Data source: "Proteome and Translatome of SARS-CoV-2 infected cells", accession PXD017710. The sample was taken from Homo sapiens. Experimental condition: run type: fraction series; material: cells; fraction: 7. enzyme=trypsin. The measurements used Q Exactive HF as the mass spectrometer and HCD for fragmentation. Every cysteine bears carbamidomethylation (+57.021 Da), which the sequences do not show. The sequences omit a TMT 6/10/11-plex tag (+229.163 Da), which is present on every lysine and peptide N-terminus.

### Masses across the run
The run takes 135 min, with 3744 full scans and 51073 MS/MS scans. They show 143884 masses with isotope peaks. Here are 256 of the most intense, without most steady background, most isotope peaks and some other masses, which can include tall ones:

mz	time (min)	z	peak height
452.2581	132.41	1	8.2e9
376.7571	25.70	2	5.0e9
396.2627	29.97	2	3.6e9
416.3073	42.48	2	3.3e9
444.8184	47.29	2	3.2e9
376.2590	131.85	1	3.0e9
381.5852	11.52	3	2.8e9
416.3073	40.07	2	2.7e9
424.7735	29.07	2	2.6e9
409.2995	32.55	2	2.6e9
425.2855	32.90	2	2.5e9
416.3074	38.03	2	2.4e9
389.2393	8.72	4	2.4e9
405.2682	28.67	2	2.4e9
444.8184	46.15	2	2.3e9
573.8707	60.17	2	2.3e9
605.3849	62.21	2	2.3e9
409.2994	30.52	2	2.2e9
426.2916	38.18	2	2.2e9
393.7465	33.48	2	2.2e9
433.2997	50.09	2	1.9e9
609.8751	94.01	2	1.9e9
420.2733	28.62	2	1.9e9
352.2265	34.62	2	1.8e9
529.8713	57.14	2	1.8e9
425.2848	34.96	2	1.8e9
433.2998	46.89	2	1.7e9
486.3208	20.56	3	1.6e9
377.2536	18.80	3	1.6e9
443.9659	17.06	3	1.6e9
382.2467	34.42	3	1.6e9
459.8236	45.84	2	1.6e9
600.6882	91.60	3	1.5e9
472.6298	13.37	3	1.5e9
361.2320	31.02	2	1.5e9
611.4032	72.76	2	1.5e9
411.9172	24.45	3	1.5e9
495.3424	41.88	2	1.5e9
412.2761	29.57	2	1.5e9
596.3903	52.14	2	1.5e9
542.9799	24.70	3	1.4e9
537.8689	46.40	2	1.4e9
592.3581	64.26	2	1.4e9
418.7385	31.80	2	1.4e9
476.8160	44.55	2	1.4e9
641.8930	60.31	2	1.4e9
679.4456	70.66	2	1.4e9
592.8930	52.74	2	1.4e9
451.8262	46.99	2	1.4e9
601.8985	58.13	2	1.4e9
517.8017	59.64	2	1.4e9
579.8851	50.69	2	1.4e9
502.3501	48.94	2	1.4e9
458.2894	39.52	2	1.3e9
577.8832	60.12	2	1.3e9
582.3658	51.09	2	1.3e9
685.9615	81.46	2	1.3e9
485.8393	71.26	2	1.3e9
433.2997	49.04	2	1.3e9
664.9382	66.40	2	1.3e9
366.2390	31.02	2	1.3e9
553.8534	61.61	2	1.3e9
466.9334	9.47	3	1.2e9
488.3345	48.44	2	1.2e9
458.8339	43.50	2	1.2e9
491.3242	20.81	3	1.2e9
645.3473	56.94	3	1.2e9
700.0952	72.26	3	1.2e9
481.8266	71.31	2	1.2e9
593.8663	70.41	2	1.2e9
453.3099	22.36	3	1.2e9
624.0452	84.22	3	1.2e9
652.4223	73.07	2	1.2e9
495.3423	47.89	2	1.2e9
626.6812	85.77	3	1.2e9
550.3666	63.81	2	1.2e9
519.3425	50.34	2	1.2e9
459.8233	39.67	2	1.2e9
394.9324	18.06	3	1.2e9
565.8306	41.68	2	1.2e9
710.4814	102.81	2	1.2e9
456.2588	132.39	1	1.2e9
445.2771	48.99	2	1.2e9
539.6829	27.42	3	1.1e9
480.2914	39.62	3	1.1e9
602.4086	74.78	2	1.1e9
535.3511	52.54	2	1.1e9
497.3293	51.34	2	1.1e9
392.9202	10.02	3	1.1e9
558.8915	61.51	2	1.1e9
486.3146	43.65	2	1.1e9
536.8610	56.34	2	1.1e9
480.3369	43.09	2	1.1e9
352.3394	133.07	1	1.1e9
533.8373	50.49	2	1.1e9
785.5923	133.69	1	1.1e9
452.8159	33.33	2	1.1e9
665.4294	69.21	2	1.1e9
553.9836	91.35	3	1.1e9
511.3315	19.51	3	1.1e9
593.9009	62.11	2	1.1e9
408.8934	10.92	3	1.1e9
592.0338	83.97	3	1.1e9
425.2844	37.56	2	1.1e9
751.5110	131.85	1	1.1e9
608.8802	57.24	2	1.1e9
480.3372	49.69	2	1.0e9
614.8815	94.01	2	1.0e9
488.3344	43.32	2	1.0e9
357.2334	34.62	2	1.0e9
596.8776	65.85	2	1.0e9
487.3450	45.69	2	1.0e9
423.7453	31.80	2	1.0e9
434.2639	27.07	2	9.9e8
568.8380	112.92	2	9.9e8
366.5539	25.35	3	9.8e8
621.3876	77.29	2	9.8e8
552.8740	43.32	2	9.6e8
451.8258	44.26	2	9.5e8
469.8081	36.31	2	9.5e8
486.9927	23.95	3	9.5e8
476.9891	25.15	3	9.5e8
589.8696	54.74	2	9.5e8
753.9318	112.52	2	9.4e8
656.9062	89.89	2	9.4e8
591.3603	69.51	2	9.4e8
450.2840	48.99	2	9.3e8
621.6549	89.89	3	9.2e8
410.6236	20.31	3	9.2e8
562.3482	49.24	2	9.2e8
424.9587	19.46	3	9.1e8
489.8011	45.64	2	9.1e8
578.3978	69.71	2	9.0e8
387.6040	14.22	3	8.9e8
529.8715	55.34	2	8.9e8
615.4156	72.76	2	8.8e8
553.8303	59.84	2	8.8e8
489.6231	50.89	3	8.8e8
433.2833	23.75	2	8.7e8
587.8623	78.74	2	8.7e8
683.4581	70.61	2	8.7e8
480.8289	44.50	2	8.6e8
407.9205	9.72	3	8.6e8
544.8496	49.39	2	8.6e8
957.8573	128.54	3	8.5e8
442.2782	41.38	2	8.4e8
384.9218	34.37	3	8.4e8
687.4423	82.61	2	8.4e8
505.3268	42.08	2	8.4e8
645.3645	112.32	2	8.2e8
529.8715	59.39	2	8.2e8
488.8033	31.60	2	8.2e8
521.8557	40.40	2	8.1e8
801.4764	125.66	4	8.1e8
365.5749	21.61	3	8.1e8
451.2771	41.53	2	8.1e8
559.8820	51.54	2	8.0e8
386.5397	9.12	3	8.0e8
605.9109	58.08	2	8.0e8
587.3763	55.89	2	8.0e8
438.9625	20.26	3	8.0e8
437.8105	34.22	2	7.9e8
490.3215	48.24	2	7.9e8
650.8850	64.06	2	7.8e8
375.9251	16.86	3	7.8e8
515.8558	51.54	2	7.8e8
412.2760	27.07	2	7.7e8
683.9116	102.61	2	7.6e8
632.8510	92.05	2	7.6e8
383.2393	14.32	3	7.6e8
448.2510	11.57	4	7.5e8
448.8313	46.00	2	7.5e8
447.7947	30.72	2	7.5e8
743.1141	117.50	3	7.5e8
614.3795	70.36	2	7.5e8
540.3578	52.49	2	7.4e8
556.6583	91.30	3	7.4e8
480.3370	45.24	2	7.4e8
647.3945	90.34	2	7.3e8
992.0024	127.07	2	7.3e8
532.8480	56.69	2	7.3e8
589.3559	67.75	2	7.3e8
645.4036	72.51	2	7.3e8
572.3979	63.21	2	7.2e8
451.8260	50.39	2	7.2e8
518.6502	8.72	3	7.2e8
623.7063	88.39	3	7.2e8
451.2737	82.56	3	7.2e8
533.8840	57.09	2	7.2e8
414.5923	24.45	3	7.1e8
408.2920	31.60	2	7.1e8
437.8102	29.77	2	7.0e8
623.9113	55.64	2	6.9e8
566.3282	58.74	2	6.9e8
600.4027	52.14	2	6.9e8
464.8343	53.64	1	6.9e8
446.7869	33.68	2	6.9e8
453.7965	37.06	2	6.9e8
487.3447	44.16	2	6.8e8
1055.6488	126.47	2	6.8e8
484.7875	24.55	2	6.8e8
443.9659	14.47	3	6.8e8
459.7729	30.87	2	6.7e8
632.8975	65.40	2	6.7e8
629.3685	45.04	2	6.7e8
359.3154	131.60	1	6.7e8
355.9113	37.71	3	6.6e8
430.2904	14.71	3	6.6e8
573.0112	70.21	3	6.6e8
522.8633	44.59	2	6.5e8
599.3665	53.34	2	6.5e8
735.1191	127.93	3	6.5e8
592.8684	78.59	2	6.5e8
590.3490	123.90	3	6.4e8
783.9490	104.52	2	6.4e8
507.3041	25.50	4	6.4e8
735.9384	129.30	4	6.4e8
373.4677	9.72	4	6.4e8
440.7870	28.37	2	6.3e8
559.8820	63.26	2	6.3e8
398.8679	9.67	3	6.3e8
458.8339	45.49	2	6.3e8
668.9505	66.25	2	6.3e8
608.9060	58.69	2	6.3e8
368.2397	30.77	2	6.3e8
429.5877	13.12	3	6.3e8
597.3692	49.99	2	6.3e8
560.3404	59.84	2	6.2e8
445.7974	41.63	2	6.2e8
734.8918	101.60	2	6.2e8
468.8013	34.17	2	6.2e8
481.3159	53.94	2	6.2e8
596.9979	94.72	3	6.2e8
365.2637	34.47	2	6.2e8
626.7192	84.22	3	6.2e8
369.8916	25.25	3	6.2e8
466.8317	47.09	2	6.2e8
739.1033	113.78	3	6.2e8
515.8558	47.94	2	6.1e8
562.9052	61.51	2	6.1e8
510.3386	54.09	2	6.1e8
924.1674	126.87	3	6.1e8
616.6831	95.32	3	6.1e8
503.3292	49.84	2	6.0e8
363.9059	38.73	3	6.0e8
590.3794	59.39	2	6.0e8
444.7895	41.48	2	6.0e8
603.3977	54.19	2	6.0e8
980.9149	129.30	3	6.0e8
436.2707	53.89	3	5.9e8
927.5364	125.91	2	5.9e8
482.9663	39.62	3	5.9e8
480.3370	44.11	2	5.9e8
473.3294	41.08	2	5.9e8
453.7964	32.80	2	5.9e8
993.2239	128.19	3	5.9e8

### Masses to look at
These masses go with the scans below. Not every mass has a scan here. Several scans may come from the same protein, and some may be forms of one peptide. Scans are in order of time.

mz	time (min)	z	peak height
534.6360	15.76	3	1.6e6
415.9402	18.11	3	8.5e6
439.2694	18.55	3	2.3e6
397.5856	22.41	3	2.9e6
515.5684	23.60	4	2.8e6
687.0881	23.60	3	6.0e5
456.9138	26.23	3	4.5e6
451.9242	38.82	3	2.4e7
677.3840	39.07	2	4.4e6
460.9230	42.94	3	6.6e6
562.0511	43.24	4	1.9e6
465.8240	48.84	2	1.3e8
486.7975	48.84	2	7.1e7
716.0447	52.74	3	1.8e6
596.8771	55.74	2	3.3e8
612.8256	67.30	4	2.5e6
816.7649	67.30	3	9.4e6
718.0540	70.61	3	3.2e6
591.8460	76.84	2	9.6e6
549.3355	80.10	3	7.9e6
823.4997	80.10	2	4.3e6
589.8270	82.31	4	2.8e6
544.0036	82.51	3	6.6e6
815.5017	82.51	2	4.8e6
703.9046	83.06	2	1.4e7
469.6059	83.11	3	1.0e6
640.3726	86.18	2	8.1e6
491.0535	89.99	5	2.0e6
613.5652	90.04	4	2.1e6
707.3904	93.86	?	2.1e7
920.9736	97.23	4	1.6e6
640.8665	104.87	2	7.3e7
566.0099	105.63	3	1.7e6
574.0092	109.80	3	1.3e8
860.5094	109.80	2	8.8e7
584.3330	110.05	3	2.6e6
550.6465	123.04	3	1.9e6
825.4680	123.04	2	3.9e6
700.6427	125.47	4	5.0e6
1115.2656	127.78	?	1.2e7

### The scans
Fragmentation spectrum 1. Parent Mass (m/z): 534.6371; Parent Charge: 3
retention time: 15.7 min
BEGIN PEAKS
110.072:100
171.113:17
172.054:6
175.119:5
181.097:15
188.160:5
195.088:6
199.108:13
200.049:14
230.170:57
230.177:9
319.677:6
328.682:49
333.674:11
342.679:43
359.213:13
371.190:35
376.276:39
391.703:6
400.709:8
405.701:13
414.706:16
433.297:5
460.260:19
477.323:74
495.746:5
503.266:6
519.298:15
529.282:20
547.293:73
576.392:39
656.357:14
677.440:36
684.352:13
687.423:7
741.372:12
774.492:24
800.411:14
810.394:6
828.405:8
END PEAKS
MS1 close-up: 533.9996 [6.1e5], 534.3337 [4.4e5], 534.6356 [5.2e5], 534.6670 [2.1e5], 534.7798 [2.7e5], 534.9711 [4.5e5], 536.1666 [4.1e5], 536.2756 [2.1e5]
Best hit: ETSHGSPTVTK - 0.99
Source protein: Nuclear receptor coactivator 7 (NCOA7, Q8NI08)
Peaks accounted for:
  110.072 Imm-H
  477.323 y2+
  547.293 b3+
  230.170 cleaved tag
  342.679 b4++
  576.392 y3+
  376.276 y1+
  677.440 y4+
  371.190 b5++
  774.492 y5+
  529.282 b3-H2O+
  460.260 b2+
  171.113 PT-CO internal
  414.706 b6++
  181.097 PT-H2O internal
  519.298 a3+
  656.357 a4+
  800.411 a6+
  199.108 PT internal
  405.701 b6-H2O++
  359.213 b1+
  684.352 b4+
  741.372 b5+
  333.674 b4-H2O++
  828.405 b6+
  810.394 b6-H2O+
  195.088 HG internal

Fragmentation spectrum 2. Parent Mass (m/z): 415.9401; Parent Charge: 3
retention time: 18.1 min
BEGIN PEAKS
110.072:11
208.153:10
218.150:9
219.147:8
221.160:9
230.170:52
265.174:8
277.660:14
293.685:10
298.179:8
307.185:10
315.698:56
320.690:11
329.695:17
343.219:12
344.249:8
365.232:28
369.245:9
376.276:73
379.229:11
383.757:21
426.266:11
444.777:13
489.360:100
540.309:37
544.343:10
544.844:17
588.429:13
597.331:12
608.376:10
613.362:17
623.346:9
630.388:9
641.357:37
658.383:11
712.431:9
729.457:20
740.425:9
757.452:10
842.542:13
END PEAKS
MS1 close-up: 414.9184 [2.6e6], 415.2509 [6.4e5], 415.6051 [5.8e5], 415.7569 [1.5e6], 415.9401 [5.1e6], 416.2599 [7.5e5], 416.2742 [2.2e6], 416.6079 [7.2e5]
Best hit: RGNTVLK - 0.98
Source protein: Centrosomal protein 43 (CEP43, O95684)
Peaks accounted for:
  489.360 y2+
  376.276 y1+
  230.170 cleaved tag
  641.357 b4-NH3+
  540.309 b3-NH3+
  729.457 a5+
  329.695 b4++
  588.429 y3+
  426.266 b2-NH3+
  379.229 b5++
  320.690 b4-H2O++
  658.383 b4+
  757.452 b5+
  740.425 b5-NH3+
  630.388 a4+

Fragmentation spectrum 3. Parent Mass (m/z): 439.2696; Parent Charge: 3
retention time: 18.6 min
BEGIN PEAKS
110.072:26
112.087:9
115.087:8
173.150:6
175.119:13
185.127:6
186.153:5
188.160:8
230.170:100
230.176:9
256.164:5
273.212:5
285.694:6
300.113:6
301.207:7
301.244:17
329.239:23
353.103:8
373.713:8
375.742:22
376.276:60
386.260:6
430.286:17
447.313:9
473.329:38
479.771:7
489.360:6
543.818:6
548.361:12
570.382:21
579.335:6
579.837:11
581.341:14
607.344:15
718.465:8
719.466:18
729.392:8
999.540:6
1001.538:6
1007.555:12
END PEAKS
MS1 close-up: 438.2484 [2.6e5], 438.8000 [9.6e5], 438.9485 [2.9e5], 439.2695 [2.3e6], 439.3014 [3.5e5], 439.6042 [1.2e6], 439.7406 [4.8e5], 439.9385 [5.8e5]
Best hit: VTCRPPK - 0.99
Source protein: E3 ubiquitin-protein ligase RNF213 (RNF213, Q63HN8)
Peaks accounted for:
  230.170 cleaved tag
  376.276 y1+
  473.329 y2+
  329.239 b1+
  570.382 y3+
  430.286 b2+
  301.244 a1+
  112.087 Imm-R-NH3
  729.392 b4-NH3+
  373.713 b4++
  285.694 y3++

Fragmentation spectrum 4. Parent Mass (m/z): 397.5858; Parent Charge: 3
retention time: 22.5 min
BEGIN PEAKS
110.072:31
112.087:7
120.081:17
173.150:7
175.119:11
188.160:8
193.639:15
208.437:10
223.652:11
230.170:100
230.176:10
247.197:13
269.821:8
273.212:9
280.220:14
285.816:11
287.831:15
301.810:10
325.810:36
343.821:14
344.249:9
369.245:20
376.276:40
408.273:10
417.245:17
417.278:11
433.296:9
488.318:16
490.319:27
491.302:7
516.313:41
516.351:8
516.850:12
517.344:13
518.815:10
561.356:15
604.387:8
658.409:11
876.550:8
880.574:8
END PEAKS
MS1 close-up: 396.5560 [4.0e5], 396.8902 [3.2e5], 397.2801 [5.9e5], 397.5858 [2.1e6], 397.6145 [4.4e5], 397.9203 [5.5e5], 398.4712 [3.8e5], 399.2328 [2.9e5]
Best hit: RFPAGGK - 0.99
Source protein: Nucleolar protein 9 (NOP9, Q86U38)
Peaks accounted for:
  230.170 cleaved tag
  516.313 b2-NH3+
  376.276 y1+
  490.319 y3+
  120.081 Imm-F
  193.639 b1++
  561.356 y4+
  658.409 y5+
  433.296 y2+
  112.087 Imm-R-NH3

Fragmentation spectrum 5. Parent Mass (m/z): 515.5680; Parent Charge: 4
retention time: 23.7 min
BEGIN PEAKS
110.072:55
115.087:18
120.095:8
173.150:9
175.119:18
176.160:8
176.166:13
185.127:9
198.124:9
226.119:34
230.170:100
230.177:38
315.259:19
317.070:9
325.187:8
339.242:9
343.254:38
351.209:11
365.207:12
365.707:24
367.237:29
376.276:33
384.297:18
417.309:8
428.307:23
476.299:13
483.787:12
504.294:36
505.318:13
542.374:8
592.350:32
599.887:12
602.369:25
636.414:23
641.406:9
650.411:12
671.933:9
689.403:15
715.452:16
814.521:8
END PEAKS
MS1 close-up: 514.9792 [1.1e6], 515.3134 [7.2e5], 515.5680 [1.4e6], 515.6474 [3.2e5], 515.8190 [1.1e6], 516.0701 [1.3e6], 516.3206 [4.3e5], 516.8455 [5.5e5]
Best hit: KRPASLSTAPSEK - 0.99
Source protein: Centrosomal protein of 131 kDa (CEP131, Q9UPN4)
Peaks accounted for:
  230.170 cleaved tag
  376.276 y1+
  592.350 y3+
  689.403 y4+
  505.318 y2+
  599.887 b7++
  650.411 b8++
  641.406 b8-H2O++

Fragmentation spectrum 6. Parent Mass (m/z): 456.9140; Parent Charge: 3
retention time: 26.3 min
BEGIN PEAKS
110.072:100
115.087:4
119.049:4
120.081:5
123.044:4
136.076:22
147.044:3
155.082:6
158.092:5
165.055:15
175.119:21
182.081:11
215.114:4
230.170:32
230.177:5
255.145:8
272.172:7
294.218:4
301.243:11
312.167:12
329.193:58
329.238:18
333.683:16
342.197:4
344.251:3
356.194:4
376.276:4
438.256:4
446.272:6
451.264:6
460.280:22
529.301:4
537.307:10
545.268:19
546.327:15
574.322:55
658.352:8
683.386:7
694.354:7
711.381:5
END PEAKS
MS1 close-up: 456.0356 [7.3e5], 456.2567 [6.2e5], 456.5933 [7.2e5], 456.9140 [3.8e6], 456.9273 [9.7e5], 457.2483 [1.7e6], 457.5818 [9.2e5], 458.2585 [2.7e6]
Best hit: VMNHITDGPR - 0.99
Source protein: E3 ubiquitin-protein ligase RNF213 (RNF213, Q63HN8)
Peaks accounted for:
  110.072 Imm-H
  329.193 y3+
  574.322 b3+
  230.170 cleaved tag
  460.280 b2+
  175.119 y1+
  545.268 y5+
  329.238 b1+
  546.327 a3+
  312.167 y3-NH3+
  301.243 a1+
  255.145 y2-NH3+
  658.352 y6+
  272.172 y2+
  694.354 b4-NH3+
  683.386 a4+
  155.082 GP internal
  158.092 y1-NH3+
  711.381 b4+
  356.194 b4++

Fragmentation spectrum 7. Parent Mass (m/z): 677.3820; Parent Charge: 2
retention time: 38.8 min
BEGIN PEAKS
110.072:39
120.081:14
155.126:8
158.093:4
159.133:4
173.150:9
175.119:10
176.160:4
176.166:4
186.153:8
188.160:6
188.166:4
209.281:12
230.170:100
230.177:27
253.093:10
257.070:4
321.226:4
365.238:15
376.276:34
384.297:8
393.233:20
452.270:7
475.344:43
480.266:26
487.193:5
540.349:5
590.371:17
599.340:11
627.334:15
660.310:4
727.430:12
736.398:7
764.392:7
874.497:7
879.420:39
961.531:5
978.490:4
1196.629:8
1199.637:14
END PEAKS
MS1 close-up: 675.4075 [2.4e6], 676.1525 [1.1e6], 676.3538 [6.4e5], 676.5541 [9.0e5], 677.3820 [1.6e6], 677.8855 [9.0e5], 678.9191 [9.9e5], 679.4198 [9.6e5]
Best hit: YSFHDVK - 0.99
Source protein: E3 ubiquitin-protein ligase RNF213 (RNF213, Q63HN8)
Peaks accounted for:
  230.170 cleaved tag
  475.344 y2+
  879.420 b5+
  110.072 Imm-H
  376.276 y1+
  480.266 b2+
  393.233 b1+
  590.371 y3+
  627.334 b3+
  365.238 a1+
  120.081 Imm-F
  727.430 y4+
  599.340 a3+
  253.093 HD internal
  736.398 a4+
  452.270 a2+
  874.497 y5+
  764.392 b4+
  487.193 SFHD internal
  961.531 y6+
  978.490 b6+

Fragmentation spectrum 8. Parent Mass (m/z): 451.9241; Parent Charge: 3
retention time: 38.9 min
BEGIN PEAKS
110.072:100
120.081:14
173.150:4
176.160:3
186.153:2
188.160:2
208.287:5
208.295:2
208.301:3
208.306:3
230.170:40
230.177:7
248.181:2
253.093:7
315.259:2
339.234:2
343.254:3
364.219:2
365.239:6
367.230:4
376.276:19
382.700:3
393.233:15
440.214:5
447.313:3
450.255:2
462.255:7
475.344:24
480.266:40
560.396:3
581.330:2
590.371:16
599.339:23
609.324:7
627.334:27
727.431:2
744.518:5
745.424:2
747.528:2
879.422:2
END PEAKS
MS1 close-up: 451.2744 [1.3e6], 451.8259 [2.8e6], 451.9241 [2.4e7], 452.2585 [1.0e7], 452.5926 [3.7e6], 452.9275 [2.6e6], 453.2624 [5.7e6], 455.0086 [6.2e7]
Same neutral mass as scan 7, at another charge and at about the same time. Shared peaks include scan 7's b1+, b2+, b3+, b5+, y1+, y2+, y3+ and y4+.
Best hit: YSFHDVK - 0.99
Source protein: E3 ubiquitin-protein ligase RNF213 (RNF213, Q63HN8)
Peaks accounted for:
  110.072 Imm-H
  230.170 cleaved tag
  480.266 b2+
  627.334 b3+
  475.344 y2+
  599.339 a3+
  376.276 y1+
  590.371 y3+
  393.233 b1+
  120.081 Imm-F
  253.093 HD internal
  609.324 b3-H2O+
  462.255 b2-H2O+
  365.239 a1+
  440.214 b5++
  382.700 b4++
  364.219 y4++
  879.422 b5+
  727.431 y4+

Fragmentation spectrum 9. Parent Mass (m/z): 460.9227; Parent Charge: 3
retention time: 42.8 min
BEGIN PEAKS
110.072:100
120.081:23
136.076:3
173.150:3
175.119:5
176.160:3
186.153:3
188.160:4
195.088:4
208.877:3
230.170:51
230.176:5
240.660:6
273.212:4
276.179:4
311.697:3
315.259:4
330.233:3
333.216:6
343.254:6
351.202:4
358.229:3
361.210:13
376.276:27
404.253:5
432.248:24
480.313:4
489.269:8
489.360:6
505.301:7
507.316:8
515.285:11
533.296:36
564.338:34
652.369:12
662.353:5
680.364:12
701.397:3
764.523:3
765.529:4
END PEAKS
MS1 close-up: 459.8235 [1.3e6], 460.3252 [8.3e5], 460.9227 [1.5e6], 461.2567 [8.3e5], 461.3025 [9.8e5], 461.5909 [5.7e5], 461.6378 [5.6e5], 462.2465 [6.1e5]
Best hit: MATFHGMK - 0.99
Source protein: Choline kinase alpha (CHKA, P35790)
Peaks accounted for:
  110.072 Imm-H
  230.170 cleaved tag
  533.296 b3+
  564.338 y3+
  376.276 y1+
  432.248 b2+
  120.081 Imm-F
  361.210 b1+
  652.369 a4+
  680.364 b4+
  515.285 b3-H2O+
  507.316 y2+
  505.301 a3+
  333.216 a1+
  662.353 b4-H2O+
  404.253 a2+
  195.088 HG internal
  351.202 y4++
  701.397 y4+

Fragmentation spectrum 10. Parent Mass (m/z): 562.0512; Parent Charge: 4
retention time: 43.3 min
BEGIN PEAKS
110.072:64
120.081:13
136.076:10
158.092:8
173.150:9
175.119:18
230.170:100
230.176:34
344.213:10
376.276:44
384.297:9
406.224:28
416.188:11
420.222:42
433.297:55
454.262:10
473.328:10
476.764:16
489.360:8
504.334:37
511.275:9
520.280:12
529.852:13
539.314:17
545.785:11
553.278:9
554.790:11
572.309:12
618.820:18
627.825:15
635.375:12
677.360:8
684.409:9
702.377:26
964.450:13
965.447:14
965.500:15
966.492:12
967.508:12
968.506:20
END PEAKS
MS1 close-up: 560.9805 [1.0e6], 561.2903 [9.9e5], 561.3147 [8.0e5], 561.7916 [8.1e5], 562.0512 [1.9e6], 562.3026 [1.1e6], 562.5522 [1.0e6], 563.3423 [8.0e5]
Best hit: ATHYHLSSQVQEMAGK - 0.99
Source protein: E3 ubiquitin-protein ligase RNF213 (RNF213, Q63HN8)
Peaks accounted for:
  230.170 cleaved tag
  110.072 Imm-H
  433.297 y2+
  376.276 y1+
  420.222 b5++
  504.334 y3+
  702.377 b4+
  618.820 b9-H2O++
  539.314 b3+
  476.764 b6++
  627.825 b9++
  635.375 y4+
  520.280 b7++
  554.790 b8-H2O++
  136.076 Imm-Y
  511.275 b7-H2O++
  677.360 b10++

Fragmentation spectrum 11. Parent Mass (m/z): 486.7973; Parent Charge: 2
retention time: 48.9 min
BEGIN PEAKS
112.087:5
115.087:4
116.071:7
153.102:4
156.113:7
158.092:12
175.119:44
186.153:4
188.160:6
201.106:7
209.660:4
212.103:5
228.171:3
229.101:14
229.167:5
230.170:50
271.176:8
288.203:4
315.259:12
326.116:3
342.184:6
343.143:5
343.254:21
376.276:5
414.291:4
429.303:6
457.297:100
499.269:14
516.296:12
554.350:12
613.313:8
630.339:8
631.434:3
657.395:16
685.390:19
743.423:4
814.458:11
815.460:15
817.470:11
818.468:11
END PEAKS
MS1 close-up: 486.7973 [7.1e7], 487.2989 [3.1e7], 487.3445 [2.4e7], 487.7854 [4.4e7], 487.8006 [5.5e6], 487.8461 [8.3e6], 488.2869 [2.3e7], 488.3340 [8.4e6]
Best hit: not identified

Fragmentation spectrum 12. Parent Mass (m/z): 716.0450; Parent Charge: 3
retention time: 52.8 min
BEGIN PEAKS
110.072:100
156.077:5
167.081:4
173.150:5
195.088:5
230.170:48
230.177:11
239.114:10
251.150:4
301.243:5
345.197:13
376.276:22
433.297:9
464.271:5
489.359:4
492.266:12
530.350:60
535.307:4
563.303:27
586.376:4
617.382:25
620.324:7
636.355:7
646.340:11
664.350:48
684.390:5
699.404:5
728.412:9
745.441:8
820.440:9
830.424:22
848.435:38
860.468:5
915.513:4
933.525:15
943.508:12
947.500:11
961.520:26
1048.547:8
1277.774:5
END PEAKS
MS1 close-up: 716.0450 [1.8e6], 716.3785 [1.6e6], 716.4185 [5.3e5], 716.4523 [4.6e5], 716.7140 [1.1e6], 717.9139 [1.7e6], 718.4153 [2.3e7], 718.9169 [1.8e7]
Best hit: DFATPSLHTSDQSPGK - 0.99
Source protein: E3 ubiquitin-protein ligase RNF213 (RNF213, Q63HN8)
Peaks accounted for:
  110.072 Imm-H
  530.350 y3+
  664.350 b4+
  230.170 cleaved tag
  848.435 b6+
  563.303 b3+
  961.520 b7+
  617.382 y4+
  376.276 y1+
  830.424 b6-H2O+
  933.525 a7+
  345.197 b1+
  943.508 b7-H2O+
  492.266 b2+
  646.340 b4-H2O+
  947.500 y7+
  239.114 HT internal
  728.412 y5-NH3+
  433.297 y2+
  820.440 a6+
  1048.547 y8+
  745.441 y5+
  636.355 a4+
  464.271 a2+
  860.468 y6+
  535.307 a3+
  251.150 LH internal

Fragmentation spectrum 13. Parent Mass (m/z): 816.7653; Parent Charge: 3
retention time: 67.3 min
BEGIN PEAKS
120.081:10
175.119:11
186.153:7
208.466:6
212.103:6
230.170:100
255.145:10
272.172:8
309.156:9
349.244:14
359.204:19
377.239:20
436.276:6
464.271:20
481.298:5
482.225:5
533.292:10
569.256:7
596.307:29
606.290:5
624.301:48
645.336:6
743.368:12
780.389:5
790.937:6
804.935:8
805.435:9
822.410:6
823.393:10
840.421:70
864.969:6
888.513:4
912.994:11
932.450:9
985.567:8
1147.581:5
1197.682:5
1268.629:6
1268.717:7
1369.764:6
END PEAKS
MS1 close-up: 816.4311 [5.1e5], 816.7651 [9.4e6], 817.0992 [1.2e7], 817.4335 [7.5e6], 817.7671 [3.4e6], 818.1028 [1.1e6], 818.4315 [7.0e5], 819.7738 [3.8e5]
Best hit: FSCPPNFTAKPPASESPR - 0.99
Source protein: DNA-directed RNA polymerase I subunit RPA34 (POLR1G, O15446)
Peaks accounted for:
  230.170 cleaved tag
  840.421 y8+
  624.301 b3+
  596.307 a3+
  464.271 b2+
  377.239 b1+
  359.204 y3+
  349.244 a1+
  743.368 y7+
  175.119 y1+
  912.994 y15++
  120.081 Imm-F
  255.145 y2-NH3+
  823.393 y8-NH3+
  805.435 b10++ iso1
  932.450 b6+
  309.156 PPN internal
  272.172 y2+
  804.935 b10++
  1268.717 y10+
  569.256 PPASES internal
  436.276 a2+
  212.103 PN internal
  822.410 y8-H2O+
  1369.764 y11+
  1197.682 y9+
  482.225 PPASE internal
  606.290 b3-H2O+
  888.513 PNFTAK internal

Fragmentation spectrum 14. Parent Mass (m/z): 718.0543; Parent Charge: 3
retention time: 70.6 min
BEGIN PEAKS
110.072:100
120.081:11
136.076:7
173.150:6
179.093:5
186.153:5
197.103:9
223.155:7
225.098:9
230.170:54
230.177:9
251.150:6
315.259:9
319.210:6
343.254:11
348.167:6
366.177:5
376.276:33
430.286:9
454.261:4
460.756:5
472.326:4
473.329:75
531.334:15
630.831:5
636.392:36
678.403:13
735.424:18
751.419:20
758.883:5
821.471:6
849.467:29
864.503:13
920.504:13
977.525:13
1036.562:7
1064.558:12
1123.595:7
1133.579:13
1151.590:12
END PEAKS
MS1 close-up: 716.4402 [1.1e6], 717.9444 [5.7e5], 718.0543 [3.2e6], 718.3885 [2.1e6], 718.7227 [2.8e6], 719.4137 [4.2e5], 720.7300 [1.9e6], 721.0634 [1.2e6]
Best hit: LSTFGNAGSSHLDYPK - 0.99
Source protein: Cell cycle checkpoint protein RAD1 (RAD1, O60671)
Peaks accounted for:
  110.072 Imm-H
  473.329 y2+
  230.170 cleaved tag
  636.392 y3+
  376.276 y1+
  849.467 b6+
  751.419 y4+
  735.424 b5+
  531.334 b3+
  1133.579 b10-H2O+
  977.525 b8+
  864.503 y5+
  920.504 b7+
  678.403 b4+
  1151.590 b10+
  1064.558 b9+
  120.081 Imm-F
  343.254 b1+
  197.103 SH-CO internal
  225.098 SH internal
  430.286 b2+
  315.259 a1+
  223.155 HL-CO internal
  136.076 Imm-Y
  1123.595 a10+
  1036.562 a9+
  821.471 a6+
  251.150 HL internal
  366.177 HLD internal
  758.883 b13++

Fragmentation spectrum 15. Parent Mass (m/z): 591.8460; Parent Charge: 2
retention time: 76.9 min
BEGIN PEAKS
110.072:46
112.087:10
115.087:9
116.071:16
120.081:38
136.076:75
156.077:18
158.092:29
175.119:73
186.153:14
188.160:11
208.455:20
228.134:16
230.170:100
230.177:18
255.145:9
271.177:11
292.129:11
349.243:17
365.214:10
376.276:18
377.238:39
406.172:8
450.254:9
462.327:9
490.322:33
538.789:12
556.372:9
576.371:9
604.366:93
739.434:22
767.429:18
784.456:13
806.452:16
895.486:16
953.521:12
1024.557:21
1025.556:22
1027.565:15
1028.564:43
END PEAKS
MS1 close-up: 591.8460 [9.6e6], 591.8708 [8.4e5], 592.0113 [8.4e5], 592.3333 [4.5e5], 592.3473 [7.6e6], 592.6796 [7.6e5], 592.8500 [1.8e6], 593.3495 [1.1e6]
Best hit: FLNYQLR - 0.99
Source protein: E3 ubiquitin-protein ligase RNF213 (RNF213, Q63HN8)
Peaks accounted for:
  230.170 cleaved tag
  604.366 b3+
  136.076 Imm-Y
  175.119 y1+
  377.238 b1+
  120.081 Imm-F
  490.322 b2+
  158.092 y1-NH3+
  739.434 a4+
  767.429 b4+
  349.243 a1+
  895.486 b5+
  806.452 y6+
  228.134 LN internal
  292.129 YQ internal
  271.177 y2-NH3+
  112.087 Imm-R-NH3
  576.371 a3+
  462.327 a2+
  406.172 NYQ internal

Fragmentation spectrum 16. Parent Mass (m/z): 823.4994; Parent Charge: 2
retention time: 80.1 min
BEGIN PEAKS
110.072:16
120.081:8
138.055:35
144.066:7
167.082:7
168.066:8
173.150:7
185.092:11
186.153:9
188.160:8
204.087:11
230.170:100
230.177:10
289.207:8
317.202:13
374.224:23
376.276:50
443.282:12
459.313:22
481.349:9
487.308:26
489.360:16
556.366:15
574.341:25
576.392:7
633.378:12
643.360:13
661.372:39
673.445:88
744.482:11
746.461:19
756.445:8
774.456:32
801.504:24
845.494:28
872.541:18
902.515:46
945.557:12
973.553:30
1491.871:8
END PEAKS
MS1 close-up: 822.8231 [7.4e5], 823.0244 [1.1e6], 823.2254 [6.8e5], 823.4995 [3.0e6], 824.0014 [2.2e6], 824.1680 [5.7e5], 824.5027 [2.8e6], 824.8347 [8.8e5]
Best hit: SGLSSLAGAPSLK - 0.99
Source protein: Centrosomal protein 43 (CEP43, O95684)
Peaks accounted for:
  230.170 cleaved tag
  673.445 y4+
  376.276 y1+
  902.515 b8+
  661.372 b5+
  774.456 b6+
  973.553 b9+
  845.494 b7+
  487.308 b3+
  574.341 b4+
  801.504 y6+
  374.224 b2+
  459.313 a3+
  746.461 a6+
  872.541 y7+
  489.360 y2+
  317.202 b1+
  643.360 b5-H2O+
  633.378 a5+
  945.557 a9+
  744.482 y5+
  185.092 PS internal
  289.207 a1+
  756.445 b6-H2O+
  167.082 PS-H2O internal
  576.392 y3+

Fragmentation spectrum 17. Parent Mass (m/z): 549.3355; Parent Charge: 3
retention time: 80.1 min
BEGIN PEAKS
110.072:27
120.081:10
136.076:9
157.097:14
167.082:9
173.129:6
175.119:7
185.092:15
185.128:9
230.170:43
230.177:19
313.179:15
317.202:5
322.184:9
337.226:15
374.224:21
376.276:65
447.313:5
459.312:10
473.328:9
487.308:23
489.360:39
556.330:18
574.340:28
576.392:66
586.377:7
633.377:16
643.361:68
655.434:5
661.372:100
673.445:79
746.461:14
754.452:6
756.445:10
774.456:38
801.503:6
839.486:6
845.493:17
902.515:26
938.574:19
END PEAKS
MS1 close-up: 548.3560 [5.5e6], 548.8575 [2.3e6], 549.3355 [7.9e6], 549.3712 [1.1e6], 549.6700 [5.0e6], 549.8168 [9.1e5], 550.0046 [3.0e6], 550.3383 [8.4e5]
Same neutral mass as scan 16, at another charge and at about the same time. Shared peaks include scan 16's b6+, b7+, b8+, y1+, y2+, y3+, y4+ and y6+.
Best hit: SGLSSLAGAPSLK - 0.99
Source protein: Centrosomal protein 43 (CEP43, O95684)
Peaks accounted for:
  661.372 b5+
  673.445 y4+
  643.361 b5-H2O+
  576.392 y3+
  376.276 y1+
  230.170 cleaved tag
  489.360 y2+
  774.456 b6+
  574.340 b4+
  902.515 b8+
  487.308 b3+
  374.224 b2+
  556.330 b4-H2O+
  845.493 b7+
  633.377 a5+
  185.092 PS internal
  337.226 y4++
  746.461 a6+
  157.097 PS-CO internal
  756.445 b6-H2O+
  459.312 a3+
  185.128 LA internal
  167.082 PS-H2O internal
  801.503 y6+
  655.434 y4-H2O+
  317.202 b1+

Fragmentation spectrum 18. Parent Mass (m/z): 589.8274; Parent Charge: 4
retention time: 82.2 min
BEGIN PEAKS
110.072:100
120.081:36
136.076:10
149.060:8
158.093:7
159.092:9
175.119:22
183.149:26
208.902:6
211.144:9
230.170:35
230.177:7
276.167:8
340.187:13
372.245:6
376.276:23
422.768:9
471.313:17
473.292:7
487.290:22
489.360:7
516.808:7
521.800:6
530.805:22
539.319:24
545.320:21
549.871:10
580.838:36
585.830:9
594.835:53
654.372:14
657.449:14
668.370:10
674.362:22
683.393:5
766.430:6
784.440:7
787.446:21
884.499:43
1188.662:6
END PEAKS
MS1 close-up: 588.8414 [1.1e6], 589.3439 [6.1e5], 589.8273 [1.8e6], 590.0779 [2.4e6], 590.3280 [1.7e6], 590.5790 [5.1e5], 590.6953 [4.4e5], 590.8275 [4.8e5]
Best hit: KQEESQFHPLEWLAR - 0.99
Source protein: E3 ubiquitin-protein ligase RNF213 (RNF213, Q63HN8)
Peaks accounted for:
  110.072 Imm-H
  594.835 b6++
  884.499 y7+
  120.081 Imm-F
  230.170 cleaved tag
  183.149 PL-CO internal
  674.362 y5+
  530.805 b5++
  175.119 y1+
  487.290 b4++
  545.320 y4+
  787.446 y6+
  340.187 PLE internal
  668.370 b7++
  585.830 b6-H2O++
  211.144 PL internal
  159.092 Imm-W
  422.768 b3++
  158.093 y1-NH3+
  1188.662 b6+
  521.800 b5-H2O++

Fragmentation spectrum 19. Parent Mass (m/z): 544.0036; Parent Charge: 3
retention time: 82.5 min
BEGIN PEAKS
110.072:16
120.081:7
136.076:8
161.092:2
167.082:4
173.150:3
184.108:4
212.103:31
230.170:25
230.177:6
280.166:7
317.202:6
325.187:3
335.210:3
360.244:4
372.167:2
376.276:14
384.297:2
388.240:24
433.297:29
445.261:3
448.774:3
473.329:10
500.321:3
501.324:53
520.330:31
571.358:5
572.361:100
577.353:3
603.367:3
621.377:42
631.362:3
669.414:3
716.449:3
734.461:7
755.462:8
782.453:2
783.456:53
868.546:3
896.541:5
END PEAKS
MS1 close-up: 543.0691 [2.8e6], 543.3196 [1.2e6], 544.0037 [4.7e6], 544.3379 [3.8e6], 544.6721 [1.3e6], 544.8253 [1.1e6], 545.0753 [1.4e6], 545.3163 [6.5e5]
Best hit: SALAPNLLTSGK - 0.99
Source protein: DNA-directed RNA polymerase I subunit RPA34 (POLR1G, O15446)
Peaks accounted for:
  572.361 b4+
  783.456 b6+
  501.324 b3+
  621.377 y4+
  520.330 y3+
  212.103 PN internal
  433.297 y2+
  230.170 cleaved tag
  388.240 b2+
  376.276 y1+
  473.329 a3+
  755.462 a6+
  734.461 y5+
  317.202 b1+
  896.541 b7+
  360.244 a2+
  184.108 PN-CO internal
  325.187 PNL internal
  868.546 a7+
  603.367 y4-H2O+
  669.414 b5+
  716.449 y5-H2O+

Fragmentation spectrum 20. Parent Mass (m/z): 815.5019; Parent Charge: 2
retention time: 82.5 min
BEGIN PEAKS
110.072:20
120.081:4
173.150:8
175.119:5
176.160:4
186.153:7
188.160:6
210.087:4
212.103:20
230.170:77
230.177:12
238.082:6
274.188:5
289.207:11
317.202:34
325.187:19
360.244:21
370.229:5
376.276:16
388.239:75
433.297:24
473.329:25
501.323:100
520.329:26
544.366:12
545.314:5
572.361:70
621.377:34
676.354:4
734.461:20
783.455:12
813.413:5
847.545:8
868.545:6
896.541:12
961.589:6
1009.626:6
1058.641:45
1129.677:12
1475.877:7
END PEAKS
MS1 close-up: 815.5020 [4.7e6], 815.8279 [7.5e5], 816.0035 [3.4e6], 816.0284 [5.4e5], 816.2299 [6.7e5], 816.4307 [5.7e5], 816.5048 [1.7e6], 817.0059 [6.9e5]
The same neutral mass as scan 19, in a different charge state and at about the same time. The peaks in common include that scan's b4+, b6+, b7+, y1+, y2+, y3+, y4+ and y5+.
Best hit: SALAPNLLTSGK - 0.99
Source protein: DNA-directed RNA polymerase I subunit RPA34 (POLR1G, O15446)
Peaks accounted for:
  501.323 b3+
  230.170 cleaved tag
  388.239 b2+
  572.361 b4+
  1058.641 y8+
  317.202 b1+
  621.377 y4+
  520.329 y3+
  473.329 a3+
  433.297 y2+
  360.244 a2+
  734.461 y5+
  212.103 PN internal
  325.187 PNL internal
  376.276 y1+
  783.455 b6+
  544.366 a4+
  896.541 b7+
  1129.677 y9+
  289.207 a1+
  847.545 y6+
  961.589 y7+
  868.545 a7+
  1009.626 b8+
  370.229 b2-H2O+

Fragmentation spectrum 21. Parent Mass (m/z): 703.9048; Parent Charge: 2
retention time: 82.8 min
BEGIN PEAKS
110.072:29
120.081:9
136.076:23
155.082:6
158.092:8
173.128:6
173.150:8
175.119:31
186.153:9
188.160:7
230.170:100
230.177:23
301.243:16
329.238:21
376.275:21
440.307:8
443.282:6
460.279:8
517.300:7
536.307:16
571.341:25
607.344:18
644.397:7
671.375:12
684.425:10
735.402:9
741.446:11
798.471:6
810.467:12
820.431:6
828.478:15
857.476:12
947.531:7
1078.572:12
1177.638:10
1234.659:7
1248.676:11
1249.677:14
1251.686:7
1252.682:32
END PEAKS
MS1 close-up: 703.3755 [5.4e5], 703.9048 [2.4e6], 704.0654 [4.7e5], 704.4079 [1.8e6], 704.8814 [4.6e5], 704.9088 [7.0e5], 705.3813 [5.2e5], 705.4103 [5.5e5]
Best hit: VMGPGVSYLVR - 0.99
Source protein: SHC-transforming protein 1 (SHC1, P29353)
Peaks accounted for:
  230.170 cleaved tag
  175.119 y1+
  136.076 Imm-Y
  329.238 b1+
  301.243 a1+
  671.375 b5+
  857.476 b7+
  1078.572 y10+
  158.092 y1-NH3+
  460.279 b2+
  947.531 y9+
  517.300 b3+

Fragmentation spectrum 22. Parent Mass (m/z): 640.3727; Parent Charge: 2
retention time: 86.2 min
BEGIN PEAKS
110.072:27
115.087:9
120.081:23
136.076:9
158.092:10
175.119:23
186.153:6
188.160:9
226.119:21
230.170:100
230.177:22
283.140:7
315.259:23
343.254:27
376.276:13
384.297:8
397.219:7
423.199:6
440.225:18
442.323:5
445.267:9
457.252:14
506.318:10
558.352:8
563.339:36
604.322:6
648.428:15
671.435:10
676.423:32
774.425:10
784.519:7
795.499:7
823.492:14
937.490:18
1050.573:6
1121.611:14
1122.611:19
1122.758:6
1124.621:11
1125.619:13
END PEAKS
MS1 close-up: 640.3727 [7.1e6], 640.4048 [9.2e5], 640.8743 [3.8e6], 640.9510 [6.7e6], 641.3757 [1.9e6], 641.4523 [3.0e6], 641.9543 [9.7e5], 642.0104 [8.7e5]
Best hit: LYGIFPQGR - 0.99
Source protein: Choline kinase alpha (CHKA, P35790)
Peaks accounted for:
  230.170 cleaved tag
  563.339 b3+
  676.423 b4+
  343.254 b1+
  175.119 y1+
  120.081 Imm-F
  315.259 a1+
  226.119 PQ internal
  440.225 y4-NH3+
  937.490 y8+
  648.428 a4+
  457.252 y4+
  823.492 b5+
  506.318 b2+
  774.425 y7+
  158.092 y1-NH3+
  136.076 Imm-Y
  283.140 PQG internal
  795.499 a5+
  604.322 y5+

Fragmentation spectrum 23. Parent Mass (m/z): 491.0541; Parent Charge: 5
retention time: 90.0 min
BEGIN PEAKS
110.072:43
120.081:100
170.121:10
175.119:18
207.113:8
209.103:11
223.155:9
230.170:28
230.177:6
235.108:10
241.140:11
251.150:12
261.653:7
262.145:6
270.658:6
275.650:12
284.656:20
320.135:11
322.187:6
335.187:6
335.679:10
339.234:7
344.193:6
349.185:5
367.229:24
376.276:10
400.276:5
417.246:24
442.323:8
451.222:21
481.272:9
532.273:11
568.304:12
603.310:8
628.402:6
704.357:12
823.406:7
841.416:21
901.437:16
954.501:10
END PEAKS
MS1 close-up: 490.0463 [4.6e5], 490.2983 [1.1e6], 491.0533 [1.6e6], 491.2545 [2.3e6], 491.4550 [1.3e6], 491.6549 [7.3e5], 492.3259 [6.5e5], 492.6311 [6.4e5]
Best hit: HNSFADFLQAHLHTADLER - 0.99
Source protein: E3 ubiquitin-protein ligase RNF213 (RNF213, Q63HN8)
Peaks accounted for:
  120.081 Imm-F
  110.072 Imm-H
  230.170 cleaved tag
  417.246 y3+
  367.229 b1+
  841.416 y7+
  451.222 b6++
  284.656 b3++
  175.119 y1+
  901.437 b6+
  251.150 HL internal
  275.650 b3-H2O++
  704.357 y6+
  568.304 b3+
  532.273 y4+
  209.103 AH internal
  241.140 b2++
  954.501 y8+
  235.108 SF internal
  223.155 HL-CO internal
  481.272 b2+
  603.310 y5+
  207.113 SF-CO internal
  823.406 y7-H2O+
  339.234 a1+
  322.187 AHL internal
  349.185 b4-H2O++

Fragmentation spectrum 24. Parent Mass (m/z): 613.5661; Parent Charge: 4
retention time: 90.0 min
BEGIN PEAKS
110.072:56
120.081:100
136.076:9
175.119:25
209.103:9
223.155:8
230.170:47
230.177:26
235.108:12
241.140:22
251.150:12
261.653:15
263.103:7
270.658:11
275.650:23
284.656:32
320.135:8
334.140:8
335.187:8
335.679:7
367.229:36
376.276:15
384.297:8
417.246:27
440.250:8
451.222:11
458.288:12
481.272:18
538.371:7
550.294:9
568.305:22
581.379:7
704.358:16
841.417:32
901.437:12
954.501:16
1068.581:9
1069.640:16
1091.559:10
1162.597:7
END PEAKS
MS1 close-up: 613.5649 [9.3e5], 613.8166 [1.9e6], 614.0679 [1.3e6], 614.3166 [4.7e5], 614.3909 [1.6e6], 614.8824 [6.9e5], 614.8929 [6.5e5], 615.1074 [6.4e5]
The same neutral mass as scan 23, in a different charge state and at about the same time. Shared peaks include that scan's b3++, b6+, b6++, y1+, y3+, y6+, y7+ and y8+.
Best hit: HNSFADFLQAHLHTADLER - 0.99
Source protein: E3 ubiquitin-protein ligase RNF213 (RNF213, Q63HN8)
Peaks accounted for:
  120.081 Imm-F
  110.072 Imm-H
  230.170 cleaved tag
  367.229 b1+
  841.417 y7+
  284.656 b3++
  417.246 y3+
  175.119 y1+
  275.650 b3-H2O++
  568.305 b3+
  241.140 b2++
  481.272 b2+
  954.501 y8+
  704.358 y6+
  901.437 b6+
  251.150 HL internal
  235.108 SF internal
  451.222 b6++
  1091.559 y9+
  550.294 b3-H2O+
  209.103 AH internal
  334.140 FAD internal
  223.155 HL-CO internal
  1162.597 y10+
  263.103 DF internal

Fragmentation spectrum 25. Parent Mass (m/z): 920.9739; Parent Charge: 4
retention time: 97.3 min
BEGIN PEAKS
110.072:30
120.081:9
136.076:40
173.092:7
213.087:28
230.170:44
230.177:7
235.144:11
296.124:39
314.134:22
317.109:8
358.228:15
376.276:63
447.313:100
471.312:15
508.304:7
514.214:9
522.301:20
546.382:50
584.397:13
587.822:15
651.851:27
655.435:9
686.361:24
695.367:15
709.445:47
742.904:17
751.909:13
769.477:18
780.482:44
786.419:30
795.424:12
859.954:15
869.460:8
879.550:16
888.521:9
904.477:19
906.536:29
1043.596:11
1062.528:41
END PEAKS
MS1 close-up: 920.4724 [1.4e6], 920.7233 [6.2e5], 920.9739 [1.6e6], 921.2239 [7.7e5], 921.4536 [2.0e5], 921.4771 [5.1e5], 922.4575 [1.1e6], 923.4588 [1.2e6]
Best hit: QIIANHHMQSISFASGGDPDTAEYVAYVAK picked at isotope +2 - 0.99
Source protein: SHC-transforming protein 1 (SHC1, P29353)
Peaks accounted for:
  447.313 y2+
  376.276 y1+
  546.382 y3+
  709.445 y4+
  230.170 cleaved tag
  780.482 y5+
  1062.528 b18++
  136.076 Imm-Y
  296.124 PDT-H2O internal
  786.419 b12-H2O++
  110.072 Imm-H
  906.536 b6+
  213.087 DP internal
  651.851 b9++
  686.361 b10-H2O++
  314.134 PDT internal
  522.301 b7++
  904.477 b14++
  769.477 b5+
  742.904 b11-H2O++
  879.550 y6+
  358.228 b1+
  695.367 b10++
  471.312 b2+
  587.822 b8++
  859.954 b13-H2O++
  751.909 b11++
  584.397 b3+
  795.424 b12++
  1043.596 b7+
  888.521 b6-H2O+
  120.081 Imm-F
  514.214 PDTAE internal
  655.435 b4+
  317.109 SGGD internal
  173.092 TA internal

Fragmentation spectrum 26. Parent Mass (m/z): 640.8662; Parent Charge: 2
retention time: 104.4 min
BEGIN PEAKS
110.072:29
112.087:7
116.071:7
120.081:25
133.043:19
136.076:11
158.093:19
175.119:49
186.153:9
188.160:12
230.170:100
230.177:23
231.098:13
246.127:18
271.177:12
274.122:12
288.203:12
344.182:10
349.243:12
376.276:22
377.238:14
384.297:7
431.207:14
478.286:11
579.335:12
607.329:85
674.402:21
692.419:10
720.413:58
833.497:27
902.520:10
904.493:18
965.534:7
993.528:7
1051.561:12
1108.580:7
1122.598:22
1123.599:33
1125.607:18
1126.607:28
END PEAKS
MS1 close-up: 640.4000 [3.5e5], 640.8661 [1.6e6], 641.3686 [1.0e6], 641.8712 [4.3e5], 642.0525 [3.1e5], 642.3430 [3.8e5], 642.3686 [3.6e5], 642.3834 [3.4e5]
Best hit: FTEILCLR - 0.99
Source protein: Annexin A3 (ANXA3, P12429)
Peaks accounted for:
  230.170 cleaved tag
  607.329 b3+
  720.413 b4+
  175.119 y1+
  833.497 b5+
  120.081 Imm-F
  674.402 y5+
  133.043 Imm-C(cam)
  158.093 y1-NH3+
  246.127 LC-CO internal
  904.493 y7+
  377.238 b1+
  431.207 y3-NH3+
  231.098 TE internal
  274.122 LC internal
  349.243 a1+
  271.177 y2-NH3+
  288.203 y2+
  579.335 a3+
  478.286 b2+
  692.419 a4+
  344.182 TEI internal
  993.528 b6+
  112.087 Imm-R-NH3
  965.534 a6+

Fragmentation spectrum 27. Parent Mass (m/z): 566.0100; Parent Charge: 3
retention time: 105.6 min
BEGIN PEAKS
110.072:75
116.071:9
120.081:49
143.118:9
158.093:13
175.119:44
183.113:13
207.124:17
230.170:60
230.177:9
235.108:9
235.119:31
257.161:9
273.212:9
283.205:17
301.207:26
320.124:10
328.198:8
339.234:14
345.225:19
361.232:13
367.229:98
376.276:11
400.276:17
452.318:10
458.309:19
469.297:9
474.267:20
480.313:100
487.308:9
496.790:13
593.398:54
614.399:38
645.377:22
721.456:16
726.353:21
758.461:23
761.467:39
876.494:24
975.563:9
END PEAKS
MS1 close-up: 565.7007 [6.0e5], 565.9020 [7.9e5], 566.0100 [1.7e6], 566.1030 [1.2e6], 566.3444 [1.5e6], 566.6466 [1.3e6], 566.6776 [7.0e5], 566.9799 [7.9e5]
Best hit: HLIQVDFGVLAVR - 0.99
Source protein: E3 ubiquitin-protein ligase RNF213 (RNF213, Q63HN8)
Peaks accounted for:
  480.313 b2+
  367.229 b1+
  110.072 Imm-H
  230.170 cleaved tag
  593.398 b3+
  120.081 Imm-F
  175.119 y1+
  761.467 y7+
  614.399 y6+
  876.494 y8+
  458.309 y4+
  345.225 y3+
  721.456 b4+
  339.234 a1+
  158.093 y1-NH3+
  361.232 b4++
  320.124 DFG internal
  452.318 a2+
  257.161 y2-NH3+
  975.563 y9+
  328.198 y3-NH3+
Looks chimeric with: AVSTGLPHMIQELQNHIHDEGLR [z=5] - b2+ 400.276, y4+ 474.267, b3+ 487.308, b5+ 645.377, y6+ 726.353, b6+ 758.461

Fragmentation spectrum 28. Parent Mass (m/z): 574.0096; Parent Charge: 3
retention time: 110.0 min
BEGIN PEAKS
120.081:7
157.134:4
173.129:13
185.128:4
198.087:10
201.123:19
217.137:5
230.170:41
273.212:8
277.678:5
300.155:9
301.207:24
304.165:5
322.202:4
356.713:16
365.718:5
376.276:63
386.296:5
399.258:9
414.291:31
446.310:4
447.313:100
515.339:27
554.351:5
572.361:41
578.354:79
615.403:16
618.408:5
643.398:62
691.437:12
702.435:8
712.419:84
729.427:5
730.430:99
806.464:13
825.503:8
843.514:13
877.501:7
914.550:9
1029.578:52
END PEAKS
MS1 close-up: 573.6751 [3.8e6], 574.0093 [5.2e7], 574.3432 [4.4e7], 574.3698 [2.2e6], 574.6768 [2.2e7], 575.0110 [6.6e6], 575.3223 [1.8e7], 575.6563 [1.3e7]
Best hit: AITGASLADIMAK - 0.99
Source protein: Large ribosomal subunit protein eL24 (RPL24, P83731)
Peaks accounted for:
  447.313 y2+
  730.430 b6+
  712.419 b6-H2O+
  578.354 y3+
  376.276 y1+
  643.398 b5+
  1029.578 b9+
  230.170 cleaved tag
  572.361 b4+
  414.291 b2+
  515.339 b3+
  301.207 b1+
  201.123 SL internal
  615.403 a5+
  173.129 SL-CO internal
  806.464 y5+
  843.514 b7+
  691.437 y4+
  300.155 LAD internal
  914.550 b8+
  702.435 a6+
  825.503 b7-H2O+
  273.212 a1+
  877.501 y6+
  554.351 b4-H2O+
  386.296 a2+
  157.134 LA-CO internal
  185.128 LA internal

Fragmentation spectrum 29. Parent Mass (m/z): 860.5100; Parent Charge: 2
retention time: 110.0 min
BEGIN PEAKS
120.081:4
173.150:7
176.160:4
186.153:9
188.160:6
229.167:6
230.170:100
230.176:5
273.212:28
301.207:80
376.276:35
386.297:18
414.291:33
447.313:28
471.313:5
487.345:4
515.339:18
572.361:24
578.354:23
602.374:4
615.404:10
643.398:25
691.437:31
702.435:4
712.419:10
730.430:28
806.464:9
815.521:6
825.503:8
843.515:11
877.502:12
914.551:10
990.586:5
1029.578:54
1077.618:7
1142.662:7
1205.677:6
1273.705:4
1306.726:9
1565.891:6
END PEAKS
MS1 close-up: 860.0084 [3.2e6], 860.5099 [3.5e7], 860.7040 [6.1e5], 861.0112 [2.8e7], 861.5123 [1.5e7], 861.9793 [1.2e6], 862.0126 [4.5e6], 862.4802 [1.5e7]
The same neutral mass as scan 28, in a different charge state and at about the same time. Shared peaks include that scan's b8+, b9+, y1+, y2+, y3+, y4+, y5+ and y6+.
Best hit: AITGASLADIMAK - 0.99
Source protein: Large ribosomal subunit protein eL24 (RPL24, P83731)
Peaks accounted for:
  230.170 cleaved tag
  301.207 b1+
  1029.578 b9+
  376.276 y1+
  414.291 b2+
  691.437 y4+
  730.430 b6+
  273.212 a1+
  447.313 y2+
  643.398 b5+
  572.361 b4+
  578.354 y3+
  515.339 b3+
  386.297 a2+
  877.502 y6+
  843.515 b7+
  615.404 a5+
  914.551 b8+
  712.419 b6-H2O+
  806.464 y5+
  1306.726 y11+
  825.503 b7-H2O+
  1142.662 b10+
  1077.618 y8+
  1205.677 y10+
  815.521 a7+
  990.586 y7+
  702.435 a6+
  1273.705 b11+
  487.345 a3+

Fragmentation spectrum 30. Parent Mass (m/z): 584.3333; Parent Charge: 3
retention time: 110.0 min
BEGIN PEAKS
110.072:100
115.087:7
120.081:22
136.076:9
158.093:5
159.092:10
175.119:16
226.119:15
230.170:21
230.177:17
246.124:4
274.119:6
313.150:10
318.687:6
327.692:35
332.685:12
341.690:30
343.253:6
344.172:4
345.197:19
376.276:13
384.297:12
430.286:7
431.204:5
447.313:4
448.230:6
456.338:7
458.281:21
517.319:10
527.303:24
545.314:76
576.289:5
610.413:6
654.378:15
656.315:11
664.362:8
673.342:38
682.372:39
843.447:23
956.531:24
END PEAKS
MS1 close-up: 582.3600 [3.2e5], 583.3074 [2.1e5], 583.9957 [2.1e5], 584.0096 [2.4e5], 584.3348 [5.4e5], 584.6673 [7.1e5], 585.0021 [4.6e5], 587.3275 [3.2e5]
Best hit: DLSHILGIPQSWR - 0.99
Source protein: E3 ubiquitin-protein ligase RNF213 (RNF213, Q63HN8)
Peaks accounted for:
  110.072 Imm-H
  545.314 b3+
  682.372 b4+
  673.342 y5+
  341.690 b4++
  956.531 y8+
  527.303 b3-H2O+
  843.447 y7+
  230.170 cleaved tag
  458.281 b2+
  345.197 b1+
  175.119 y1+
  654.378 a4+
  226.119 PQ internal
  332.685 b4-H2O++
  656.315 y5-NH3+
  313.150 PQS internal
  517.319 a3+
  159.092 Imm-W
  664.362 b4-H2O+
  430.286 a2+
  448.230 y3+
  274.119 SW internal
  576.289 y4+
  158.093 y1-NH3+
  431.204 y3-NH3+
  246.124 SW-CO internal
  344.172 y2-NH3+

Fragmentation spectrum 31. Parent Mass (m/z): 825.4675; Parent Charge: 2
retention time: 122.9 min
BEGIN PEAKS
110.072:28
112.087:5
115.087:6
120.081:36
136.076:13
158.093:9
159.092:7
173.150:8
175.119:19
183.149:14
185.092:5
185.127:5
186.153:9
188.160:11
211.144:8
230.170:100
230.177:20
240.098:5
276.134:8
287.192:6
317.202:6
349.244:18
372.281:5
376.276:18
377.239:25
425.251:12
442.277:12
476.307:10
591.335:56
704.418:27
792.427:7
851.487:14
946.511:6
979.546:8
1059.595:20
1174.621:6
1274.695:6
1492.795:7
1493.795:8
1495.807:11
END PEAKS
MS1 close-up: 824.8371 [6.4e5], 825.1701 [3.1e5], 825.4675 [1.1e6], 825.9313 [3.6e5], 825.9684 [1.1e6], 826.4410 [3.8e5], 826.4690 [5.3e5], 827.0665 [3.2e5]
Best hit: FVDIFQQTPLGR - 0.99
Source protein: E3 ubiquitin-protein ligase RNF213 (RNF213, Q63HN8)
Peaks accounted for:
  230.170 cleaved tag
  591.335 b3+
  120.081 Imm-F
  704.418 b4+
  377.239 b1+
  1059.595 y9+
  175.119 y1+
  349.244 a1+
  851.487 b5+
  183.149 PL-CO internal
  442.277 y4+
  425.251 y4-NH3+
  476.307 b2+
  158.093 y1-NH3+
  979.546 b6+
  211.144 PL internal
  276.134 FQ internal
  1174.621 y10+
  946.511 y8+
  112.087 Imm-R-NH3

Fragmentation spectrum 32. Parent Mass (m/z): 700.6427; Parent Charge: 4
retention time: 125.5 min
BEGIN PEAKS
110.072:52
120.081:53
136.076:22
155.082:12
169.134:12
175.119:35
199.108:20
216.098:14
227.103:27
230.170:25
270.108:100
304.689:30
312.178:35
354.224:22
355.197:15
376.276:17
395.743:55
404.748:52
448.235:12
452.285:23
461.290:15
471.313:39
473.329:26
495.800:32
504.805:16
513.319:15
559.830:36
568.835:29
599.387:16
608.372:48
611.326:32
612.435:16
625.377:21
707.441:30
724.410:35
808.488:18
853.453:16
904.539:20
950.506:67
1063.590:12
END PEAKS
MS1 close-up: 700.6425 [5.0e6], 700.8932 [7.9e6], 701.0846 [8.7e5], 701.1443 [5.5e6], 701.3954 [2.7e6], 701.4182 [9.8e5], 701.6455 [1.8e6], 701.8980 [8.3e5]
Best hit: LQHVTISQLFAPGDLPELGLEHR - 0.99
Source protein: E3 ubiquitin-protein ligase RNF213 (RNF213, Q63HN8)
Peaks accounted for:
  270.108 PGD internal
  950.506 y8+
  395.743 b5-H2O++
  120.081 Imm-F
  110.072 Imm-H
  404.748 b5++
  608.372 b3+
  471.313 b2+
  559.830 b8-H2O++
  724.410 y6+
  312.178 y2+
  175.119 y1+
  611.326 y5+
  495.800 b7-H2O++
  304.689 b3++
  707.441 b4+
  568.835 b8++
  227.103 PE internal
  230.170 cleaved tag
  452.285 b6-H2O++
  354.224 b4++
  625.377 b9++
  199.108 PE-CO internal
  904.539 b6-NH3+
  808.488 b5+
  853.453 y7+
  504.805 b7++
  355.197 y9+++
  461.290 b6++
  216.098 SQ internal
  1063.590 y9+
  155.082 PG internal

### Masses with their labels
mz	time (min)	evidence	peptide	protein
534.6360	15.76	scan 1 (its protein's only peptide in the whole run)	ETSHGSPTVTK	NCOA7 (rests on one peptide)
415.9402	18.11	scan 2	RGNTVLK	CEP43
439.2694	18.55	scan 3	VTCRPPK	RNF213
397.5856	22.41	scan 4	RFPAGGK	NOP9
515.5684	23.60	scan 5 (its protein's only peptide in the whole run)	KRPASLSTAPSEK	CEP131 (rests on one peptide)
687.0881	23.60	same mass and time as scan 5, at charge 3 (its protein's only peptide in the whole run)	KRPASLSTAPSEK	CEP131 (rests on one peptide)
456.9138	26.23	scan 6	VMNHITDGPR	RNF213
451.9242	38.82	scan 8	YSFHDVK	RNF213
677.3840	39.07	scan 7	YSFHDVK	RNF213
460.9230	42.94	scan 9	MATFHGMK	CHKA
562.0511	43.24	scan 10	ATHYHLSSQVQEMAGK	RNF213
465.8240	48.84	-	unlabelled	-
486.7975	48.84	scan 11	unlabelled	-
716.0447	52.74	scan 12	DFATPSLHTSDQSPGK	RNF213
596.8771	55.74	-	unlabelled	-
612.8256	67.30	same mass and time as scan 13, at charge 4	FSCPPNFTAKPPASESPR	POLR1G
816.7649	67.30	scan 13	FSCPPNFTAKPPASESPR	POLR1G
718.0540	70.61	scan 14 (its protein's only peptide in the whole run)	LSTFGNAGSSHLDYPK	RAD1 (rests on one peptide)
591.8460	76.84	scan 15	FLNYQLR	RNF213
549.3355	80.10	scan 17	SGLSSLAGAPSLK	CEP43
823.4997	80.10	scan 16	SGLSSLAGAPSLK	CEP43
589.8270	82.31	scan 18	KQEESQFHPLEWLAR	RNF213
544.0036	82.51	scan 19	SALAPNLLTSGK	POLR1G
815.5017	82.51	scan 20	SALAPNLLTSGK	POLR1G
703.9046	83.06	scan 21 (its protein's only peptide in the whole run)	VMGPGVSYLVR	SHC1 (rests on one peptide)
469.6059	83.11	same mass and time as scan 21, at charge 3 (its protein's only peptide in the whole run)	VMGPGVSYLVR	SHC1 (rests on one peptide)
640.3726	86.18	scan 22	LYGIFPQGR	CHKA
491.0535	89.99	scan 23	HNSFADFLQAHLHTADLER	RNF213
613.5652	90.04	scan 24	HNSFADFLQAHLHTADLER	RNF213
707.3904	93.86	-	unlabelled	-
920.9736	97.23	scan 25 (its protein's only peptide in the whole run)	QIIANHHMQSISFASGGDPDTAEYVAYVAK picked at isotope +2	SHC1 (rests on one peptide)
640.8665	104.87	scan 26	FTEILCLR	ANXA3
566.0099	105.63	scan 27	HLIQVDFGVLAVR	RNF213
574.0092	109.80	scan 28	AITGASLADIMAK	RPL24
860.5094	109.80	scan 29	AITGASLADIMAK	RPL24
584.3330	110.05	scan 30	DLSHILGIPQSWR	RNF213
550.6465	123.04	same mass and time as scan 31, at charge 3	FVDIFQQTPLGR	RNF213
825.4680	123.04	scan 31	FVDIFQQTPLGR	RNF213
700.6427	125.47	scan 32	LQHVTISQLFAPGDLPELGLEHR	RNF213
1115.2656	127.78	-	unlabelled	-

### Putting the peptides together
- Scans 2, 16 and 17: 2 peptides of Centrosomal protein 43 (CEP43, O95684). These scans cover residues 291-303 and 309-315 of its 399 residues.
- Scans 3, 6, 7, 8, 10, 12, 15, 18, 23, 24, 27, 30, 31 and 32: 12 peptides of E3 ubiquitin-protein ligase RNF213 (RNF213, Q63HN8). These scans cover residues 510-519, 661-673, 1169-1181, 1208-1223, 2130-2136, 2221-2227, 2261-2276, 3293-3311, 3458-3480, 3592-3606, 3739-3750 and 4141-4147 of its 5207 residues.
- Scans 9 and 22: 2 peptides of Choline kinase alpha (CHKA, P35790). These scans cover residues 196-204 and 232-239 of its 457 residues.
- Scans 13, 19 and 20: 2 peptides of DNA-directed RNA polymerase I subunit RPA34 (POLR1G, O15446). These scans cover residues 12-29 and 163-174 of its 510 residues.
- Scans 21 and 25: 2 peptides of SHC-transforming protein 1 (SHC1, P29353). These scans cover residues 155-165 and 250-279 of its 583 residues.